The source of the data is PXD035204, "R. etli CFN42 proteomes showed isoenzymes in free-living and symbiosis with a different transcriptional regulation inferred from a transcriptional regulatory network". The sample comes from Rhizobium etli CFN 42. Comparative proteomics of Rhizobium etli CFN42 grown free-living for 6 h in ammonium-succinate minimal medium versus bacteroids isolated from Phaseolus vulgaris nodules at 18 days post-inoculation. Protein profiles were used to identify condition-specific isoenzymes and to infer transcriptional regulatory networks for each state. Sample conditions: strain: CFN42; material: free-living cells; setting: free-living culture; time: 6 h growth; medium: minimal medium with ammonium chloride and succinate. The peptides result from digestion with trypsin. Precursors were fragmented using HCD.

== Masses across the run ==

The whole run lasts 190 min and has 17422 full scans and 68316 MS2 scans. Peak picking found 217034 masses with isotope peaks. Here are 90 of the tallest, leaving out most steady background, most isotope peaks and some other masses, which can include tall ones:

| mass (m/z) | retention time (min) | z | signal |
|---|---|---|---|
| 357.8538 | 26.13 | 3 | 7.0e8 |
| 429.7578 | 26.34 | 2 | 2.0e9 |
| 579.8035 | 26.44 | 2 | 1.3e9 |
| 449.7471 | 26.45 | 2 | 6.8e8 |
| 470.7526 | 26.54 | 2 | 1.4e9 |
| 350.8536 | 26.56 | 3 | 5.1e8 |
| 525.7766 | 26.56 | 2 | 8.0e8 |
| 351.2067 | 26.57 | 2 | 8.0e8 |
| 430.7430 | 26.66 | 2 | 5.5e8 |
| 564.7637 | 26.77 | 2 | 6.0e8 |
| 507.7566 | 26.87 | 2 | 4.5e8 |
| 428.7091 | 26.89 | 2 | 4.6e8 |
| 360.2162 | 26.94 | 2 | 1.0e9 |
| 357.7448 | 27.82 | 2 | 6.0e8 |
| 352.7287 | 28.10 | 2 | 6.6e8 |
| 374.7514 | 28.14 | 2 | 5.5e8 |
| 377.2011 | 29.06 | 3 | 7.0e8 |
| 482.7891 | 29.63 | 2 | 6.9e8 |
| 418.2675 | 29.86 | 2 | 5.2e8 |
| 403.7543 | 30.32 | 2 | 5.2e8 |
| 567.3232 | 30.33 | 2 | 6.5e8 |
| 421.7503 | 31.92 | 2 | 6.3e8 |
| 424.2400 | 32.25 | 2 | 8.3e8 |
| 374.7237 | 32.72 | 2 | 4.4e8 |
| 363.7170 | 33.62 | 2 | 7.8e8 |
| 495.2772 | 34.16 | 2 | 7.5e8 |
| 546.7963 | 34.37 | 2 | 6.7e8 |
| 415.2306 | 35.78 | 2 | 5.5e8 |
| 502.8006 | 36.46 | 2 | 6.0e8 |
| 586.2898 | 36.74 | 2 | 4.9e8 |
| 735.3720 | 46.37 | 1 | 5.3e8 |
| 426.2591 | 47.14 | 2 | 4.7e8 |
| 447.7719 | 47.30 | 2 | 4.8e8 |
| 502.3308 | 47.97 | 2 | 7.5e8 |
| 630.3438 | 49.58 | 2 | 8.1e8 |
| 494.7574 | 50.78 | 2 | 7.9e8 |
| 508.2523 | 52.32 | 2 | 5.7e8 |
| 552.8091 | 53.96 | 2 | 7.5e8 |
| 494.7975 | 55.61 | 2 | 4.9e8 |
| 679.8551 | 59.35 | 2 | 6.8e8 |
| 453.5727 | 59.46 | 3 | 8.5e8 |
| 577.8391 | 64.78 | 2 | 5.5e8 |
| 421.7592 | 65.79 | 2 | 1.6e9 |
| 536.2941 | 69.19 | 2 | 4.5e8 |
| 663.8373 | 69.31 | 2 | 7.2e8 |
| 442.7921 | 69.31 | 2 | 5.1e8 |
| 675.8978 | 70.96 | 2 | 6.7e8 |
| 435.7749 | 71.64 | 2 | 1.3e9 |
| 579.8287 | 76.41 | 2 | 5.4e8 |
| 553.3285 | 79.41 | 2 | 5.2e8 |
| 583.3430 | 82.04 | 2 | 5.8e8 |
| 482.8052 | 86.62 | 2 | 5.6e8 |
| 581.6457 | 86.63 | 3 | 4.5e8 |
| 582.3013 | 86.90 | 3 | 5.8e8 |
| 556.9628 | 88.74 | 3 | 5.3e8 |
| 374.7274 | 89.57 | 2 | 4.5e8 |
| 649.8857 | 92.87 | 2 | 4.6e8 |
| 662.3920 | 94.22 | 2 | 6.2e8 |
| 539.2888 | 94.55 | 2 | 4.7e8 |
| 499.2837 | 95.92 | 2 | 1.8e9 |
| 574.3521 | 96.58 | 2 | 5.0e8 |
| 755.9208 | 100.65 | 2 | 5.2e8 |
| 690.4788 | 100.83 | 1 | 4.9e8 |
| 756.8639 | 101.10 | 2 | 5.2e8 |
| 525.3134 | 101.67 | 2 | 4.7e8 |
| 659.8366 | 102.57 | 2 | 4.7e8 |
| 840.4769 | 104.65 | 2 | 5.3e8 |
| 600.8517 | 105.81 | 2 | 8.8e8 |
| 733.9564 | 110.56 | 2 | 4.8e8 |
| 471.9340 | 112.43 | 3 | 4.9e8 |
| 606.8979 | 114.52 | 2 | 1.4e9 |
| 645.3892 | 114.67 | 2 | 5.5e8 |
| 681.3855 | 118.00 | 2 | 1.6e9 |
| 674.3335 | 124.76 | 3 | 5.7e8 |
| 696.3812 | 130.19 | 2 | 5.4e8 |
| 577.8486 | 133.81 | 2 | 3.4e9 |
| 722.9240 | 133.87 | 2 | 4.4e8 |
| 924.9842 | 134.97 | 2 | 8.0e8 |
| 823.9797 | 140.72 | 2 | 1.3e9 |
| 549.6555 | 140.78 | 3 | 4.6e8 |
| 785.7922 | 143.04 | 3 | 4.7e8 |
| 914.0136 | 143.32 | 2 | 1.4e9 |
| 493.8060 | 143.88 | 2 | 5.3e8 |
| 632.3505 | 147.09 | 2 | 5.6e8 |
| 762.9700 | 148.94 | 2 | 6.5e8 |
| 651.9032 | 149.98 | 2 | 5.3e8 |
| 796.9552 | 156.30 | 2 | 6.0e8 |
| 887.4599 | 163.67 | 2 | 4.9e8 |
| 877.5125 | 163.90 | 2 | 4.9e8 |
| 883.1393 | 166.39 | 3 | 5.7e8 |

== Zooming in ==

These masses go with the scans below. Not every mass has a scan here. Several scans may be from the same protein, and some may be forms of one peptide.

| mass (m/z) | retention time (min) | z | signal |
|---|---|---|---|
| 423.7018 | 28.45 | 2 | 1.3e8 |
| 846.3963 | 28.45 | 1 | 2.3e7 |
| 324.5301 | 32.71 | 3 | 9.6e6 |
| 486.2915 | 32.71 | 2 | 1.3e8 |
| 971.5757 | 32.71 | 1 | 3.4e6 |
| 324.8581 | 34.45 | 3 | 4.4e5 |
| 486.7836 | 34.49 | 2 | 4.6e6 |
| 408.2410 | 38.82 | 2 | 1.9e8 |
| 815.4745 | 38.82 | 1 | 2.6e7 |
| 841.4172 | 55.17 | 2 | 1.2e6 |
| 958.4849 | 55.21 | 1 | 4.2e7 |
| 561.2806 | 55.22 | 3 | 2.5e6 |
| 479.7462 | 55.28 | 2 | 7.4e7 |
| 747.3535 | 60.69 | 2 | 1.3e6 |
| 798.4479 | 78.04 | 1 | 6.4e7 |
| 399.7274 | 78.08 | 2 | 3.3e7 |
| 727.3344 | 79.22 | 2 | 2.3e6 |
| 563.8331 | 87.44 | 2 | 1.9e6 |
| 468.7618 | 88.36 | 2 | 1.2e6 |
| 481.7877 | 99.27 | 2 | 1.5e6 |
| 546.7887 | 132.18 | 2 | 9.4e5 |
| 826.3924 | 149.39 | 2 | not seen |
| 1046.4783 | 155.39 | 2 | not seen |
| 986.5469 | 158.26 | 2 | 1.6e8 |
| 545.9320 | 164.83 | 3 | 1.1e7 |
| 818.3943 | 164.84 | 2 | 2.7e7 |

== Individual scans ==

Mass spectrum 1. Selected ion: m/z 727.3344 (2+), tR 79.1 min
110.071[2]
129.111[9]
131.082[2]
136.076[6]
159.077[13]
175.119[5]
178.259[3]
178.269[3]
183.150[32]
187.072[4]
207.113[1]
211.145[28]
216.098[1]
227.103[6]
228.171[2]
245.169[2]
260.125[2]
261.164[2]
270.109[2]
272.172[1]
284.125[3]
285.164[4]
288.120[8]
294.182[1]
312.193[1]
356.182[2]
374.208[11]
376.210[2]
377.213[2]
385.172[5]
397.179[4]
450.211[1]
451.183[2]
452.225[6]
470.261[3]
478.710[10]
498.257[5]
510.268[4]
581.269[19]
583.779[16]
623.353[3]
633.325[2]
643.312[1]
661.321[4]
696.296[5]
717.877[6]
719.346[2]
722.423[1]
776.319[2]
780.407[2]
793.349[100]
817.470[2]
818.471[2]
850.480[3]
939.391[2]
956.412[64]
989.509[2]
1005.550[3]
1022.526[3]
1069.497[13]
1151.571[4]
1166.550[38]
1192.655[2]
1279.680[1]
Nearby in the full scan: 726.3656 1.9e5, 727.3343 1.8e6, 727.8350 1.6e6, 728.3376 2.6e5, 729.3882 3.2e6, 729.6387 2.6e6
Proposed sequence: TGEPIYPDEGGYR
Confidence: 99%
Fragment ions:
- 175.12: y(1)
- 452.23: y(4)
- 581.27: y(5)
- 696.30: y(6)
- 793.35: y(7)
- 397.18: y(7)²⁺
- 956.41: y(8)
- 478.71: y(8)²⁺
- 1069.50: y(9)
- 1166.55: y(10)
- 583.78: y(10)²⁺
- 159.08: b(2)
- 288.12: b(3)
- 385.17: b(4)
- 498.26: b(5)
- 661.32: b(6)
- 776.32: y(7)-NH3
- 939.39: y(8)-NH3
- 270.11: b(3)-H2O
- 643.31: b(6)-H2O
- 131.08: a(2)
- 260.13: a(3)
- 470.26: a(5)
- 633.33: a(6)
- 183.15: int(PI-CO)
- 187.07: int(GE)
- 211.15: int(PI)
- 227.10: int(EP)
- 284.13: int(GEP)
- 374.21: int(PIY)
- 136.08: imm Y

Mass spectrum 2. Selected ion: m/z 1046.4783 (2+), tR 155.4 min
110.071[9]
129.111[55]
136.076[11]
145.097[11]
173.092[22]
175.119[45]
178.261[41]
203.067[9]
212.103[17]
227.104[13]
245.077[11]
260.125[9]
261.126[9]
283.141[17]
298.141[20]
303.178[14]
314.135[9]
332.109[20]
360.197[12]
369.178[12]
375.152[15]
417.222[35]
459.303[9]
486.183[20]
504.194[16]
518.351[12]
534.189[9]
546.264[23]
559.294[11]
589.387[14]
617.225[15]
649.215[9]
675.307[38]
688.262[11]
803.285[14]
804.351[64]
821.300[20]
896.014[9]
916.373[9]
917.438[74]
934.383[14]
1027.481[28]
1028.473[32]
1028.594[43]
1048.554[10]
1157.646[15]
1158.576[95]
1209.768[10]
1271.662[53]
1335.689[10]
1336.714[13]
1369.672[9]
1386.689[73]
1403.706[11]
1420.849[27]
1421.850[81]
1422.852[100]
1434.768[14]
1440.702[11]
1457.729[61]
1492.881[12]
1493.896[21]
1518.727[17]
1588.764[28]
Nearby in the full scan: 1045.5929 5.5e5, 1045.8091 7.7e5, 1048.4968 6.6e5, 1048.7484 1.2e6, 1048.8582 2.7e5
Proposed sequence: TASDEMADLLQLEEENQR
Confidence: 99%
Fragment ions:
- 175.12: y(1)
- 303.18: y(2)
- 417.22: y(3)
- 546.26: y(4)
- 675.31: y(5)
- 804.35: y(6)
- 917.44: y(7)
- 1158.58: y(9)
- 1271.66: y(10)
- 1386.69: y(11)
- 1457.73: y(12)
- 1588.76: y(13)
- 173.09: b(2)
- 260.13: b(3)
- 375.15: b(4)
- 504.19: b(5)
- 821.30: b(8)
- 934.38: b(9)
- 1027.48: y(8)-H2O
- 1028.47: y(8)-NH3
- 1369.67: y(11)-NH3
- 1440.70: y(12)-NH3
- 486.18: b(5)-H2O
- 617.23: b(6)-H2O
- 688.26: b(7)-H2O
- 803.29: b(8)-H2O
- 916.37: b(9)-H2O
- 145.10: a(2)
- 203.07: int(SD)
- 245.08: int(DE)
- 332.11: int(SDE)

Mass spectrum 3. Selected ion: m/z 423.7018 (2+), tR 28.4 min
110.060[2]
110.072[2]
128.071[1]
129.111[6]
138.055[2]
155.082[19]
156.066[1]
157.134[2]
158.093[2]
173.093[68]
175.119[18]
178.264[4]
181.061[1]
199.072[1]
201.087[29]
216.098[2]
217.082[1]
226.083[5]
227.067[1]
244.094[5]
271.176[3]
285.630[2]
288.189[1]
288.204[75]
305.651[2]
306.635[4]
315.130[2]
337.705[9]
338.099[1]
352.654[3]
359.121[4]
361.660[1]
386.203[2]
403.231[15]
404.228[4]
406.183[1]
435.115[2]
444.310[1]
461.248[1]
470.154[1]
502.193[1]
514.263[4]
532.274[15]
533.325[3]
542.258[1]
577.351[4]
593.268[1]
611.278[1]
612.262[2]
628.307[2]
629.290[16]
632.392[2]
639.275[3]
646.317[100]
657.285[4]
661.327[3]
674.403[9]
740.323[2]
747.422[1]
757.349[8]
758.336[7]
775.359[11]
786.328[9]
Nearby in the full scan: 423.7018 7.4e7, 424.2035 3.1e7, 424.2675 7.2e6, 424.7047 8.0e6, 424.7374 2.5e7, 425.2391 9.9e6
Proposed sequence: AENEDLR
Confidence: 99%
Fragment ions:
- 175.12: y(1)
- 288.20: y(2)
- 403.23: y(3)
- 532.27: y(4)
- 646.32: y(5)
- 775.36: y(6)
- 201.09: b(2)
- 315.13: b(3)
- 158.09: y(1)-NH3
- 271.18: y(2)-NH3
- 386.20: y(3)-NH3
- 514.26: y(4)-H2O
- 628.31: y(5)-H2O
- 629.29: y(5)-NH3
- 757.35: y(6)-H2O
- 758.34: y(6)-NH3
- 173.09: a(2)
- 216.10: int(EN-CO)
- 226.08: int(EN-H2O)
- 244.09: int(EN)
- 359.12: int(NED)

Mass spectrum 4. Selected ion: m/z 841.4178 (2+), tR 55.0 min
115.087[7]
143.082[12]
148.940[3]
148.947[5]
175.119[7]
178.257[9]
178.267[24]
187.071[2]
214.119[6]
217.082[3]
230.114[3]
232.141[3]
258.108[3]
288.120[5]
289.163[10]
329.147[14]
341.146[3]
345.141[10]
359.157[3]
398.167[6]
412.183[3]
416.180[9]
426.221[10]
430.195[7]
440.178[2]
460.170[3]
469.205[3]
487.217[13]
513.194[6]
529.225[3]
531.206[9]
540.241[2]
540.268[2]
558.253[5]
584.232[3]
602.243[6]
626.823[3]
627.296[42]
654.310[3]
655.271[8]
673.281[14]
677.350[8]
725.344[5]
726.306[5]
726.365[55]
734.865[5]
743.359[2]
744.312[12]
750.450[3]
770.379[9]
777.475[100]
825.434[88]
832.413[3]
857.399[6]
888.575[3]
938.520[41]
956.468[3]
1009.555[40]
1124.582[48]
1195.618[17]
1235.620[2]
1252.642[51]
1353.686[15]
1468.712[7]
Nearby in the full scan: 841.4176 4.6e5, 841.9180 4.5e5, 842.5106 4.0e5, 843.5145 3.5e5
Proposed sequence: AAADTGADAIVVSNHGGR
Confidence: 99%
Fragment ions:
- 175.12: y(1)
- 232.14: y(2)
- 289.16: y(3)
- 426.22: y(4)
- 540.27: y(5)
- 627.30: y(6)
- 726.37: y(7)
- 825.43: y(8)
- 938.52: y(9)
- 1009.56: y(10)
- 1124.58: y(11)
- 1195.62: y(12)
- 1252.64: y(13)
- 626.82: y(13)²⁺
- 1353.69: y(14)
- 677.35: y(14)²⁺
- 1468.71: y(15)
- 734.87: y(15)²⁺
- 770.38: y(16)²⁺
- 143.08: b(2)
- 214.12: b(3)
- 329.15: b(4)
- 430.20: b(5)
- 487.22: b(6)
- 558.25: b(7)
- 673.28: b(8)
- 744.31: b(9)
- 857.40: b(10)
- 956.47: b(11)
- 1235.62: y(13)-NH3
- 412.18: b(5)-H2O
- 469.21: b(6)-H2O
- 540.24: b(7)-H2O
- 655.27: b(8)-H2O
- 726.31: b(9)-H2O
- 115.09: a(2)
- 832.41: p-H2O²⁺
- 187.07: int(AD)
- 217.08: int(DT)
- 230.11: int(TGA)
- 258.11: int(AAD)
- 288.12: int(ADT)
- 345.14: int(ADTG)
- 359.16: int(AADT)

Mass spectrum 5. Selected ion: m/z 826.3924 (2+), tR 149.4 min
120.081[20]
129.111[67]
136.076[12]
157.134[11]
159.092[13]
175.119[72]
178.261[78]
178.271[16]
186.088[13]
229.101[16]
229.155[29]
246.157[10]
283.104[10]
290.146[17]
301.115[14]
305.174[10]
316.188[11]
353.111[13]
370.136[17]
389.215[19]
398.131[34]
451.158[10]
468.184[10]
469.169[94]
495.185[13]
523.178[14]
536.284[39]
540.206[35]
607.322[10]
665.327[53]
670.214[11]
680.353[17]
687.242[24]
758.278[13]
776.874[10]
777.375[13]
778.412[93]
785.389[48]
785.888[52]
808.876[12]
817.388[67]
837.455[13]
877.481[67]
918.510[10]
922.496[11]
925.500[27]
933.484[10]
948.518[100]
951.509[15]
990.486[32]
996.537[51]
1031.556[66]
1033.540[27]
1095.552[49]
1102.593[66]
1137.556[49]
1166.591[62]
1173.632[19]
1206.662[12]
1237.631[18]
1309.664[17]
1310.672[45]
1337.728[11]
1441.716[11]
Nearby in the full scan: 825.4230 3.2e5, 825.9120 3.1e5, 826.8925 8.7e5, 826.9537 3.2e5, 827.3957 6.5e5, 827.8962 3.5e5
Proposed sequence: QGDNAAM[Oxidation]AVIEFVDR
Confidence: 99%
Fragment ions:
- 175.12: y(1)
- 290.15: y(2)
- 389.22: y(3)
- 536.28: y(4)
- 665.33: y(5)
- 778.41: y(6)
- 877.48: y(7)
- 948.52: y(8)
- 1095.55: y(9)
- 1166.59: y(10)
- 1237.63: y(11)
- 186.09: b(2)
- 301.12: b(3)
- 1031.56: y(9)-CH4SO
- 1102.59: y(10)-CH4SO
- 1173.63: y(11)-CH4SO
- 283.10: b(3)-H2O
- 398.13: b(4)-NH3
- 468.18: b(5)-H2O
- 469.17: b(5)-NH3
- 540.21: b(6)-NH3
- 687.24: b(7)-NH3
- 758.28: b(8)-NH3
- 817.39: p-H2O²⁺
- 120.08: imm F

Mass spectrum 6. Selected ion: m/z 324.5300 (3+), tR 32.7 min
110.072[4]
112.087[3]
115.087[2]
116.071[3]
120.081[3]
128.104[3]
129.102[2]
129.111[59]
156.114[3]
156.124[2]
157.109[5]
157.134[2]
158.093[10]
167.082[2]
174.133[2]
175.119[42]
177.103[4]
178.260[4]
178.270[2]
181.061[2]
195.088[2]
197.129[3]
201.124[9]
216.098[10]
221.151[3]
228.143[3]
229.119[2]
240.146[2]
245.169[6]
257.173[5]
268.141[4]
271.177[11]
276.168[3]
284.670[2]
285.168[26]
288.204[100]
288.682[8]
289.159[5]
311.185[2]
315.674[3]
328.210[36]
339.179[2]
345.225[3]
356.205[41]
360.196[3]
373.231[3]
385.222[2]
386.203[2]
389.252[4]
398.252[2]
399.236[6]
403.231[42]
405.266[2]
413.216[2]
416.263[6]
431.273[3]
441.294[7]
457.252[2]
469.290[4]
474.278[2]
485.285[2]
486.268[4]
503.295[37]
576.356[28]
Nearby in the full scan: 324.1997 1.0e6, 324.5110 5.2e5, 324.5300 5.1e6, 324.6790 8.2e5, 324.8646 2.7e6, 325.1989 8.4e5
Proposed sequence: RQAISQIR
Confidence: 99%
Fragment ions:
- 175.12: y(1)
- 288.20: y(2)
- 416.26: y(3)
- 503.30: y(4)
- 285.17: b(2)
- 356.21: b(3)
- 469.29: b(4)
- 399.24: b(7)²⁺
- 157.11: y(1)-H2O
- 158.09: y(1)-NH3
- 271.18: y(2)-NH3
- 398.25: y(3)-H2O
- 485.29: y(4)-H2O
- 486.27: y(4)-NH3
- 268.14: b(2)-NH3
- 339.18: b(3)-NH3
- 257.17: a(2)
- 328.21: a(3)
- 441.29: a(4)
- 201.12: int(IS)
- 216.10: int(SQ)
- 112.09: imm R-NH3

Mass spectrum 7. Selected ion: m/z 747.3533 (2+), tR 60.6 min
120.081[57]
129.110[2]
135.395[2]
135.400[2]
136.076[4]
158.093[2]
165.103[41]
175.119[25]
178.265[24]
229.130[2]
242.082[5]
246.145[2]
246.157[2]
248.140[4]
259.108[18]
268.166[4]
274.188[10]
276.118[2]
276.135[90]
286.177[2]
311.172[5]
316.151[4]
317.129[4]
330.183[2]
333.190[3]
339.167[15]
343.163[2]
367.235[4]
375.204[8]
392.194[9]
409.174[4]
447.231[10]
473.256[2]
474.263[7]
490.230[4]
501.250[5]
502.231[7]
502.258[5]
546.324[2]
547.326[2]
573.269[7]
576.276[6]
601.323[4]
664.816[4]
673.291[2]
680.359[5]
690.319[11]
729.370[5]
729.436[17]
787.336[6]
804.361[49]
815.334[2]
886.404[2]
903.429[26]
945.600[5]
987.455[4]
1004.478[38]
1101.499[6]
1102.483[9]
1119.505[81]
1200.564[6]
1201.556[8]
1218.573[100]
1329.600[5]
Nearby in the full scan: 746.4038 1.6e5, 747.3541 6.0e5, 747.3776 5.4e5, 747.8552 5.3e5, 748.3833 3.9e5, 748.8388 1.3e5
Proposed sequence: FQVDTVNNENSAR
Confidence: 99%
Fragment ions:
- 175.12: y(1)
- 246.16: y(2)
- 333.19: y(3)
- 447.23: y(4)
- 576.28: y(5)
- 690.32: y(6)
- 804.36: y(7)
- 903.43: y(8)
- 1004.48: y(9)
- 1119.51: y(10)
- 1218.57: y(11)
- 276.14: b(2)
- 375.20: b(3)
- 490.23: b(4)
- 158.09: y(1)-NH3
- 229.13: y(2)-NH3
- 673.29: y(6)-NH3
- 787.34: y(7)-NH3
- 886.40: y(8)-NH3
- 987.46: y(9)-NH3
- 1101.50: y(10)-H2O
- 1102.48: y(10)-NH3
- 1200.56: y(11)-H2O
- 1201.56: y(11)-NH3
- 1329.60: y(12)-NH3
- 664.82: y(12)-H2O²⁺
- 259.11: b(2)-NH3
- 573.27: b(5)-H2O
- 248.14: a(2)
- 316.15: int(VDT)
- 343.16: int(QVD)
- 120.08: imm F

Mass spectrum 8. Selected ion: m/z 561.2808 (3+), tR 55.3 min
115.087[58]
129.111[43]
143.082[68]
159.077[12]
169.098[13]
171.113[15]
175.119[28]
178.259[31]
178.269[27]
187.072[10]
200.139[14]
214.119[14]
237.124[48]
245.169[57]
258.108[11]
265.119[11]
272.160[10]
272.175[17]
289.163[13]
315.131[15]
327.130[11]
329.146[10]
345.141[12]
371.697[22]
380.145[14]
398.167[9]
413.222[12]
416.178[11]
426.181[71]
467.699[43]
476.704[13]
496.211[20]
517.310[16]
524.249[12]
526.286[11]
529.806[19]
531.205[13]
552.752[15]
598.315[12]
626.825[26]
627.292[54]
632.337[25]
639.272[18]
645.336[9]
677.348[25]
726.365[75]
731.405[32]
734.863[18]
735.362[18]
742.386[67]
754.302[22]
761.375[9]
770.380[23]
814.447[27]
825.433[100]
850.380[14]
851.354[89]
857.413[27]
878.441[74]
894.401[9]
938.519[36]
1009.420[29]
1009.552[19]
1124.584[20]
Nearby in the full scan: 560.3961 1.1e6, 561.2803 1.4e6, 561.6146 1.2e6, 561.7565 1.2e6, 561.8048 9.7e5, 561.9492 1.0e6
The same neutral mass as scan 4, at another charge and at about the same time. Shared peaks include scan 4's y(8), y(9), y(10), y(11), y(13)²⁺, y(14)²⁺, y(15)²⁺ and y(16)²⁺.
Proposed sequence: AAADTGADAIVVSNHGGR
Confidence: 99%
Fragment ions:
- 175.12: y(1)
- 289.16: y(3)
- 627.29: y(6)
- 726.37: y(7)
- 825.43: y(8)
- 413.22: y(8)²⁺
- 938.52: y(9)
- 1009.55: y(10)
- 1124.58: y(11)
- 598.32: y(12)²⁺
- 626.83: y(13)²⁺
- 677.35: y(14)²⁺
- 734.86: y(15)²⁺
- 770.38: y(16)²⁺
- 143.08: b(2)
- 214.12: b(3)
- 329.15: b(4)
- 761.38: y(16)-H2O²⁺
- 115.09: a(2)
- 258.11: int(AAD)
- 315.13: int(GADA)
- 345.14: int(ADTG)
- 735.36: y(15)²⁺+i
Probable second peptide in the scan: IGTPDDYADR/2 at m/z 561.76, with b(2) 171.11, b(3) 272.16, y(4) 524.25, y(5) 639.27, y(6) 754.30, y(7) 851.35, y(9) 1009.42

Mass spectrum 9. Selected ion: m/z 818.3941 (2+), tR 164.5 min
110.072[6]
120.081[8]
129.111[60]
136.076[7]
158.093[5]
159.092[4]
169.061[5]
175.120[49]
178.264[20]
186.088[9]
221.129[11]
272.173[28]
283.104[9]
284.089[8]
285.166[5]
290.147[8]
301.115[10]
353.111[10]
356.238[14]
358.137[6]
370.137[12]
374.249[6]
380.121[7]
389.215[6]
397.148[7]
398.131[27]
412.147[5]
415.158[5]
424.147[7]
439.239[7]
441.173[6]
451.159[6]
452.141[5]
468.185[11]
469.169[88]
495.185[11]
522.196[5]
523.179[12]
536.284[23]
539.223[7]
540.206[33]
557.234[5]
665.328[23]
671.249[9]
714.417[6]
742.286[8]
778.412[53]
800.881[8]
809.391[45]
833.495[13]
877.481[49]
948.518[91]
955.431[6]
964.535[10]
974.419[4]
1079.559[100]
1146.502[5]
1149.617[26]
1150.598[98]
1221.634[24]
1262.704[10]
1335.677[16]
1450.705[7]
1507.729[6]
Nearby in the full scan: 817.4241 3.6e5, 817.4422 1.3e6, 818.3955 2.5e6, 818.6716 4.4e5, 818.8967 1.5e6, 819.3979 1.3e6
Against scan 5, the neutral mass is about 16.00 Da lighter. The peaks in common include that scan's y(1), y(2), y(3), y(4), y(5), y(6), y(7) and y(8). Moved by the same mass: scan 5's y(9) to 1079.56, y(10) to 1150.60, y(11) to 1221.63.
Proposed sequence: QGDNAAMAVIEFVDR
Confidence: 99%
Fragment ions:
- 175.12: y(1)
- 290.15: y(2)
- 389.22: y(3)
- 536.28: y(4)
- 665.33: y(5)
- 778.41: y(6)
- 877.48: y(7)
- 948.52: y(8)
- 1079.56: y(9)
- 1150.60: y(10)
- 1221.63: y(11)
- 1335.68: y(12)
- 1450.71: y(13)
- 1507.73: y(14)
- 186.09: b(2)
- 301.12: b(3)
- 415.16: b(4)
- 557.23: b(6)
- 169.06: b(2)-NH3
- 283.10: b(3)-H2O
- 284.09: b(3)-NH3
- 397.15: b(4)-H2O
- 398.13: b(4)-NH3
- 468.19: b(5)-H2O
- 469.17: b(5)-NH3
- 539.22: b(6)-H2O
- 540.21: b(6)-NH3
- 671.25: b(7)-NH3
- 742.29: b(8)-NH3
- 158.09: a(2)
- 809.39: p-H2O²⁺
- 358.14: int(GDNA)
- 120.08: imm F

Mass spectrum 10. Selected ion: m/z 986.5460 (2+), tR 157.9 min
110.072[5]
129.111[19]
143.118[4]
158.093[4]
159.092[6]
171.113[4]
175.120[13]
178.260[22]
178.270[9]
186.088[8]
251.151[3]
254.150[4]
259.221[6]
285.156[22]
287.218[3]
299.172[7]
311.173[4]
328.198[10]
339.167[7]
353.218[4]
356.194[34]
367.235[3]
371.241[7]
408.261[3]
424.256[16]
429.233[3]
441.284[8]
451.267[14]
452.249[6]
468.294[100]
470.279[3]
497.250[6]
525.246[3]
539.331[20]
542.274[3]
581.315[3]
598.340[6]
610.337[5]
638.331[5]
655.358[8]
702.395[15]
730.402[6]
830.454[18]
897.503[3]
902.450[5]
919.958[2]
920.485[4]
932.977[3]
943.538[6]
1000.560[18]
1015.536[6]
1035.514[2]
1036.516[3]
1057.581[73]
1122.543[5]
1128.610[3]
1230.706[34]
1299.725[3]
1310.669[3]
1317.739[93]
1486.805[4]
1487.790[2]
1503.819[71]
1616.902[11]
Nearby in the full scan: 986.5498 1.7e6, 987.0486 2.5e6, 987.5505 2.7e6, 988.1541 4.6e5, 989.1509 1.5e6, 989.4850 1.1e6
Proposed sequence: not identified

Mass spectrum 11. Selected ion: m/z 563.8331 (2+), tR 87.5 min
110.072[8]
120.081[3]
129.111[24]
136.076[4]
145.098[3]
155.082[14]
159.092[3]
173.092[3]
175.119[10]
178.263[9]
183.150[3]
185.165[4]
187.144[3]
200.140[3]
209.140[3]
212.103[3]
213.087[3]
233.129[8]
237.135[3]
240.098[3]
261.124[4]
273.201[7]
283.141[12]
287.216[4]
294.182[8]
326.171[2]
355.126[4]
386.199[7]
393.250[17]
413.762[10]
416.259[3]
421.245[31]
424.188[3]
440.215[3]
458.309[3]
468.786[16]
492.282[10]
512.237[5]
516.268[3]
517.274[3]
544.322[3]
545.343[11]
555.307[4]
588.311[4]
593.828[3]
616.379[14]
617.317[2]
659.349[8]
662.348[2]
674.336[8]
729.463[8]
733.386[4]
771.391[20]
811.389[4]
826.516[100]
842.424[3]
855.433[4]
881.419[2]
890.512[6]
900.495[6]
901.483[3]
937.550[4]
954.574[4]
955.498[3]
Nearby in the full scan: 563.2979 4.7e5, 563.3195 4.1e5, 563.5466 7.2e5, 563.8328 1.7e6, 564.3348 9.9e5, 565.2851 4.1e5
Proposed sequence: ATQPLASALVR
Confidence: 99%
Fragment ions:
- 175.12: y(1)
- 458.31: y(4)
- 545.34: y(5)
- 616.38: y(6)
- 729.46: y(7)
- 826.52: y(8)
- 413.76: y(8)²⁺
- 954.57: y(9)
- 173.09: b(2)
- 937.55: y(9)-NH3
- 468.79: y(9)-H2O²⁺
- 155.08: b(2)-H2O
- 283.14: b(3)-H2O
- 145.10: a(2)

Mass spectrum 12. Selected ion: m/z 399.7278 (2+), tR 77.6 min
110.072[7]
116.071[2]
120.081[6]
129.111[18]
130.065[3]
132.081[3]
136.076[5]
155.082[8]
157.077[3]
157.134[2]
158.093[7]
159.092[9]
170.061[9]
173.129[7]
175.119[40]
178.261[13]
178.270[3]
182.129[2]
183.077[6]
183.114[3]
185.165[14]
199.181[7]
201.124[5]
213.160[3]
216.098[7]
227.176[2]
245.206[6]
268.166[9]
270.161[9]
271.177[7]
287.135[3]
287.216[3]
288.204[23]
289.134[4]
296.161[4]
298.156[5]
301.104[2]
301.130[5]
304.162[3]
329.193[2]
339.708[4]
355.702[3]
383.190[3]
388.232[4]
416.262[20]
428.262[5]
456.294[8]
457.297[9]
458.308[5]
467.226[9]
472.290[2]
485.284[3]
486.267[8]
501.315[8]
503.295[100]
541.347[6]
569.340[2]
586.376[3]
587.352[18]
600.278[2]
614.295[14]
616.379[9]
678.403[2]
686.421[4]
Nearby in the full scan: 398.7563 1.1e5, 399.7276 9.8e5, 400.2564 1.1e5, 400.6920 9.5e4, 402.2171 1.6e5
Relative to scan 6, this peptide measures about 173.13 Da lighter. Shared peaks include scan 6's y(1), y(2), y(3) and y(4). Shifted by that mass: that scan's b(3) to 183.08 (b(2) here), b(4) to 296.16 (b(3) here).
Proposed sequence: [Gln->pyro-Glu]-QAISQIR
Confidence: 99%
Fragment ions:
- 175.12: y(1)
- 288.20: y(2)
- 416.26: y(3)
- 503.30: y(4)
- 616.38: y(5)
- 183.08: b(2)
- 296.16: b(3)
- 383.19: b(4)
- 158.09: y(1)-NH3
- 271.18: y(2)-NH3
- 485.28: y(4)-H2O
- 486.27: y(4)-NH3
- 155.08: a(2)
- 268.17: a(3)
- 173.13: int(IS-CO)
- 183.11: int(IS-H2O)
- 201.12: int(IS)
- 216.10: int(SQ)

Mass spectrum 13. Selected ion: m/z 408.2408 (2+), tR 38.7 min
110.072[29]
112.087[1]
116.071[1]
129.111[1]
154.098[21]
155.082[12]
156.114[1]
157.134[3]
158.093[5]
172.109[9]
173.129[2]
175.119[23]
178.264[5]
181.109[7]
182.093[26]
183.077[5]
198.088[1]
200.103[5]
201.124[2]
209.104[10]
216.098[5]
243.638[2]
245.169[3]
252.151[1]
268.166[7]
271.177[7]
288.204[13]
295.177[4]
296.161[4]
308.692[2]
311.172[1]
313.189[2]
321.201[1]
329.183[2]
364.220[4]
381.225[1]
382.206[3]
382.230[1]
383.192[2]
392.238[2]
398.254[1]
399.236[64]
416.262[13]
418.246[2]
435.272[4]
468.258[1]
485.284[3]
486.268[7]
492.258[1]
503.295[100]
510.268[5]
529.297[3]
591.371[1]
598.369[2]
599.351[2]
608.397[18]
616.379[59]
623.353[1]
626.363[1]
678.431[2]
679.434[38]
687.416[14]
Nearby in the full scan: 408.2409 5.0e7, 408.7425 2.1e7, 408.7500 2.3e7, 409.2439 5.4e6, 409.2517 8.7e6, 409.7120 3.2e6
Relative to scan 12, this peptide measures about 17.03 Da heavier. Shared peaks include that scan's y(1), y(2), y(3), y(4) and y(5). Moved by the same mass: that scan's b(2) to 200.10, b(3) to 313.19.
Proposed sequence: QAISQIR
Confidence: 99%
Fragment ions:
- 175.12: y(1)
- 288.20: y(2)
- 416.26: y(3)
- 503.30: y(4)
- 252.15: y(4)²⁺
- 616.38: y(5)
- 308.69: y(5)²⁺
- 687.42: y(6)
- 200.10: b(2)
- 313.19: b(3)
- 158.09: y(1)-NH3
- 271.18: y(2)-NH3
- 398.25: y(3)-H2O
- 485.28: y(4)-H2O
- 486.27: y(4)-NH3
- 243.64: y(4)-NH3²⁺
- 598.37: y(5)-H2O
- 599.35: y(5)-NH3
- 182.09: b(2)-H2O
- 183.08: b(2)-NH3
- 295.18: b(3)-H2O
- 296.16: b(3)-NH3
- 382.21: b(4)-H2O
- 383.19: b(4)-NH3
- 510.27: b(5)-H2O
- 623.35: b(6)-H2O
- 172.11: a(2)
- 399.24: p-H2O²⁺
- 173.13: int(IS-CO)
- 198.09: int(SQ-H2O)
- 201.12: int(IS)
- 216.10: int(SQ)
- 311.17: int(ISQ-H2O)
- 329.18: int(ISQ)
- 112.09: imm R-NH3

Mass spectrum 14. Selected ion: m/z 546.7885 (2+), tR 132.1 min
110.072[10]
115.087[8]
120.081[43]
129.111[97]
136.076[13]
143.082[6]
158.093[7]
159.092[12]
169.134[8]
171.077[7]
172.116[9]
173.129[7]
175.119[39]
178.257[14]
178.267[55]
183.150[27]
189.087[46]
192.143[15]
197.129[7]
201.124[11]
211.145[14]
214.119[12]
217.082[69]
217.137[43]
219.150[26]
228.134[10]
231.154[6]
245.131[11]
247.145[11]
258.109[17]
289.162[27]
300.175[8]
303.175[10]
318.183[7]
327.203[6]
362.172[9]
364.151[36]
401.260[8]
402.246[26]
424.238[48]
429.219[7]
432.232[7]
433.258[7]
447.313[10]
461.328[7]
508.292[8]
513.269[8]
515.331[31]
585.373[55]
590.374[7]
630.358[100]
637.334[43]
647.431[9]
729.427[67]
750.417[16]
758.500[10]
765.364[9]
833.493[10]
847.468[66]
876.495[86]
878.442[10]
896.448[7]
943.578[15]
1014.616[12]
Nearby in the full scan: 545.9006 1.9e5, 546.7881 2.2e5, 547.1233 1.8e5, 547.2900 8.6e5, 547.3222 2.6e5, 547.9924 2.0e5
Proposed sequence: SEFVDLLGGR
Confidence: 99%
Fragment ions:
- 175.12: y(1)
- 289.16: y(3)
- 402.25: y(4)
- 515.33: y(5)
- 630.36: y(6)
- 729.43: y(7)
- 876.50: y(8)
- 217.08: b(2)
- 364.15: b(3)
- 158.09: y(1)-NH3
- 189.09: a(2)
- 228.13: int(LGG)
- 362.17: int(FVD)
- 120.08: imm F

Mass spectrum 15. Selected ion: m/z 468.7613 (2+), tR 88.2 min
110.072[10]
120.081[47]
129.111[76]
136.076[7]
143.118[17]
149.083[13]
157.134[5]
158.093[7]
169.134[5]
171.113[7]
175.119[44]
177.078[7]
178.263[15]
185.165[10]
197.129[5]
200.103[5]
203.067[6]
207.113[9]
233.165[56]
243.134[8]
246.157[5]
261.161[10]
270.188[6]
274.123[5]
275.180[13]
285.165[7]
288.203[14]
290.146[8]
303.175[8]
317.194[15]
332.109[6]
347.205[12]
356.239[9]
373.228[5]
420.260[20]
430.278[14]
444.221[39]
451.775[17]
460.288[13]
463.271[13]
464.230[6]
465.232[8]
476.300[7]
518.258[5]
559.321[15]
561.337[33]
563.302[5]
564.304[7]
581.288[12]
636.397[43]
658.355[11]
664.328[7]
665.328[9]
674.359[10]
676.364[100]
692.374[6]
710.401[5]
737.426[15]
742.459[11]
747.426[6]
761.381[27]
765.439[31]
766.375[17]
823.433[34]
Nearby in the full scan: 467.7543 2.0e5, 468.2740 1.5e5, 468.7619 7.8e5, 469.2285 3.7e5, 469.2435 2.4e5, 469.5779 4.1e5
Proposed sequence: LFDTIATR
Confidence: 99%
Fragment ions:
- 175.12: y(1)
- 347.21: y(3)
- 460.29: y(4)
- 561.34: y(5)
- 676.36: y(6)
- 823.43: y(7)
- 261.16: b(2)
- 158.09: y(1)-NH3
- 658.36: y(6)-H2O
- 233.17: a(2)
- 120.08: imm F

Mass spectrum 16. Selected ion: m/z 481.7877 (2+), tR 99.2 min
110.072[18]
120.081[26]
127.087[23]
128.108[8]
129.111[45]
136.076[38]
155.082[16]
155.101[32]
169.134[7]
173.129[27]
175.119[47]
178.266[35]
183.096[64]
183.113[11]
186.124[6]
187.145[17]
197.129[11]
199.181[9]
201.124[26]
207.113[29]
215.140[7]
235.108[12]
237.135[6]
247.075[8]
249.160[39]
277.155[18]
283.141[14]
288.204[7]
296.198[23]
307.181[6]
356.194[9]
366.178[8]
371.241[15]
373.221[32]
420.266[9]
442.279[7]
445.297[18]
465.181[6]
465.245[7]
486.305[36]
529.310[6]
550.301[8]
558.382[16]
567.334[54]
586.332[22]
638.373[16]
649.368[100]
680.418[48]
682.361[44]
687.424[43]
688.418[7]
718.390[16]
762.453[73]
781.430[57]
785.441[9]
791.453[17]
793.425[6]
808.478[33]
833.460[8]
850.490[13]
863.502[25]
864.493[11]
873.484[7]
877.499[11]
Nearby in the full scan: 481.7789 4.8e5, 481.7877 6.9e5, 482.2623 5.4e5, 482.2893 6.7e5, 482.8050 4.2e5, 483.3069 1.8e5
Proposed sequence: VTIYLPTR
Confidence: 99%
Fragment ions:
- 175.12: y(1)
- 373.22: y(3)
- 486.31: y(4)
- 649.37: y(5)
- 762.45: y(6)
- 863.50: y(7)
- 201.12: b(2)
- 356.19: y(3)-NH3
- 183.11: b(2)-H2O
- 296.20: b(3)-H2O
- 173.13: a(2)
- 136.08: imm Y

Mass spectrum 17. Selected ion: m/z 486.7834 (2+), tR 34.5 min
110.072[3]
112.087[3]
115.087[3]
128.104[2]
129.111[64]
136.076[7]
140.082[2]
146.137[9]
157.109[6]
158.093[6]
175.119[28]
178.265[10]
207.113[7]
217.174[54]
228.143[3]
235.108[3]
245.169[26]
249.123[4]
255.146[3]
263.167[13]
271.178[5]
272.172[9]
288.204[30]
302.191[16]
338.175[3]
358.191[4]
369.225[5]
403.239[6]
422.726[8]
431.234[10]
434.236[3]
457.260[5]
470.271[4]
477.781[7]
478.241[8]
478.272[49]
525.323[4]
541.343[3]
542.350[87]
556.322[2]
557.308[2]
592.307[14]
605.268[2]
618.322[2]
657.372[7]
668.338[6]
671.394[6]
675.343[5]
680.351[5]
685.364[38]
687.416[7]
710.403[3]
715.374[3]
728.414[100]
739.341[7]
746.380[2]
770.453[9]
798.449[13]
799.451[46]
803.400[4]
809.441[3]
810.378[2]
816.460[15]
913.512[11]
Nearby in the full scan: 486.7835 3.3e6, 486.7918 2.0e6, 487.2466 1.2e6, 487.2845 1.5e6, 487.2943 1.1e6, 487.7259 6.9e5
Against scan 6, this peptide measures about 0.98 Da heavier. Recurring here: scan 6's y(1) and y(2). Shifted by that mass: that scan's b(4) to 470.27.
Proposed sequence: RQ[Deamidated]AISQIR
Confidence: 98%
Fragment ions:
- 175.12: y(1)
- 288.20: y(2)
- 687.42: y(6)
- 816.46: y(7)
- 470.27: b(4)
- 557.31: b(5)
- 685.36: b(6)
- 798.45: b(7)
- 157.11: y(1)-H2O
- 158.09: y(1)-NH3
- 271.18: y(2)-NH3
- 668.34: b(6)-NH3
- 657.37: a(6)
- 770.45: a(7)
- 477.78: p-H2O²⁺
- 478.27: p-NH3²⁺
- 112.09: imm R-NH3

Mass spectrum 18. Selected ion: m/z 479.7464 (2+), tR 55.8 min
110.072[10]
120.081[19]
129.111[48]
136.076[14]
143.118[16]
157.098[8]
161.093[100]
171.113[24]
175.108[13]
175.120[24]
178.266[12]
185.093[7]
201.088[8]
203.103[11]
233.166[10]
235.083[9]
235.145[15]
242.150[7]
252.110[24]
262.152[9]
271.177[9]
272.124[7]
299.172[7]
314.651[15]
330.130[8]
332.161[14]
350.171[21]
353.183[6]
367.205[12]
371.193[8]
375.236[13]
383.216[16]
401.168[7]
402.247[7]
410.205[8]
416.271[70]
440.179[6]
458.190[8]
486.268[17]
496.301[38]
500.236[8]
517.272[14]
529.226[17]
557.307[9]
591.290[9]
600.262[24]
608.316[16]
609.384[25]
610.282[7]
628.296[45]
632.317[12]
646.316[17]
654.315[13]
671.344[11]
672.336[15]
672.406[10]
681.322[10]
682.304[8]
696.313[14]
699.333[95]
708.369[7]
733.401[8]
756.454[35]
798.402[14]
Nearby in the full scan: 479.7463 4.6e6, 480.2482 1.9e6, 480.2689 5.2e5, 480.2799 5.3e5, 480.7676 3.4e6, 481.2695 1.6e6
Proposed sequence: VAAEEQAVAA
Confidence: 99%
Fragment ions:
- 161.09: y(2)
- 171.11: b(2)
- 242.15: b(3)
- 371.19: b(4)
- 500.24: b(5)
- 628.30: b(6)
- 699.33: b(7)
- 798.40: b(8)
- 353.18: b(4)-H2O
- 610.28: b(6)-H2O
- 681.32: b(7)-H2O
- 682.30: b(7)-NH3
- 143.12: a(2)
- 272.12: int(AAE)
- 299.17: int(QAV)
- 330.13: int(AEE)
- 401.17: int(AAEE)
- 458.19: int(AEEQ)
Probable second peptide in the scan: TTFIIAHR/2 at m/z 479.78, with y(1) 175.12, b(2) 203.10, b(3) 350.17, y(3) 383.22, y(4) 496.30, y(5) 609.38, y(6) 756.45

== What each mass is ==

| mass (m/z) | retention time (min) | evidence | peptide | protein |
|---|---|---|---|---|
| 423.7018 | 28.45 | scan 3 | AENEDLR | Hypothetical conserved protein (Q8KLF0) |
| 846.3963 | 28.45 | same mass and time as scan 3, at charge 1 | AENEDLR | Hypothetical conserved protein (Q8KLF0) |
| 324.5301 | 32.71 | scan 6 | RQAISQIR | rplQ |
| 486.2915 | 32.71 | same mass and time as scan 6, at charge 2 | RQAISQIR | rplQ |
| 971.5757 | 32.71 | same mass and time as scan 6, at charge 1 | RQAISQIR | rplQ |
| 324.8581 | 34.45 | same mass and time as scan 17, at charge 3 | RQ[Deamidated]AISQIR | rplQ |
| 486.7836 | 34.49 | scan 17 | RQ[Deamidated]AISQIR | rplQ |
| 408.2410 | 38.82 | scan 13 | QAISQIR | rplQ |
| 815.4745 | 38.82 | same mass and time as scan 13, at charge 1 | QAISQIR | rplQ |
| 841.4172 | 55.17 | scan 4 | AAADTGADAIVVSNHGGR | lldD3 |
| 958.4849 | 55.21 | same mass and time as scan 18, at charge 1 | VAAEEQAVAA | rplQ |
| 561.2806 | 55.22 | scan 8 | AAADTGADAIVVSNHGGR | lldD3 |
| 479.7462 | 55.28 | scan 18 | VAAEEQAVAA | rplQ |
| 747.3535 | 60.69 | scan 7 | FQVDTVNNENSAR | Hypothetical conserved protein (Q2KE76) |
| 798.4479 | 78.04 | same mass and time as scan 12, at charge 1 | [Gln->pyro-Glu]-QAISQIR | rplQ |
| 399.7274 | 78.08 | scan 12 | [Gln->pyro-Glu]-QAISQIR | rplQ |
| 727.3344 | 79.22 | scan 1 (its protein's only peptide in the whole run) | TGEPIYPDEGGYR | Cellulose biosynthesis protein BcsN (A0AAN1EJE6) (rests on one peptide) |
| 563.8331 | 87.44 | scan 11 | ATQPLASALVR | Hypothetical conserved protein (Q2KE76) |
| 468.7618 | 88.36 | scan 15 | LFDTIATR | rplQ |
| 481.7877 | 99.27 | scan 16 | VTIYLPTR | Hypothetical conserved protein (Q2KE76) |
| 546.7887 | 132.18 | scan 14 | SEFVDLLGGR | Hypothetical conserved protein (Q2KE76) |
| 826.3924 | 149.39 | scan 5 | QGDNAAM[Oxidation]AVIEFVDR | rplQ |
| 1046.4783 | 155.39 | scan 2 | TASDEMADLLQLEEENQR | Hypothetical conserved protein (Q8KLF0) |
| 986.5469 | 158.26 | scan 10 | unassigned | - |
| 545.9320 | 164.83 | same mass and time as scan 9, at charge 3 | QGDNAAMAVIEFVDR | rplQ |
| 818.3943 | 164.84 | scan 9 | QGDNAAMAVIEFVDR | rplQ |

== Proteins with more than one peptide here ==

- Scans 2 and 3: 2 peptides of Hypothetical conserved protein (RHE_PD00265, Q8KLF0). These scans cover residues 202-219 and 230-236 of its 242 residues.
- Scans 5, 6, 9, 12, 13, 15, 17 and 18: 5 peptides of Large ribosomal subunit protein bL17 (rplQ, Q2K9J1). These scans cover residues 64-71, 79-86, 104-118 and 131-140 of its 140 residues.
- Scans 7, 11, 14 and 16: 4 peptides of Hypothetical conserved protein (RHE_CH00027, Q2KE76). These scans cover residues 48-55, 63-72, 538-548 and 983-995 of its 1064 residues.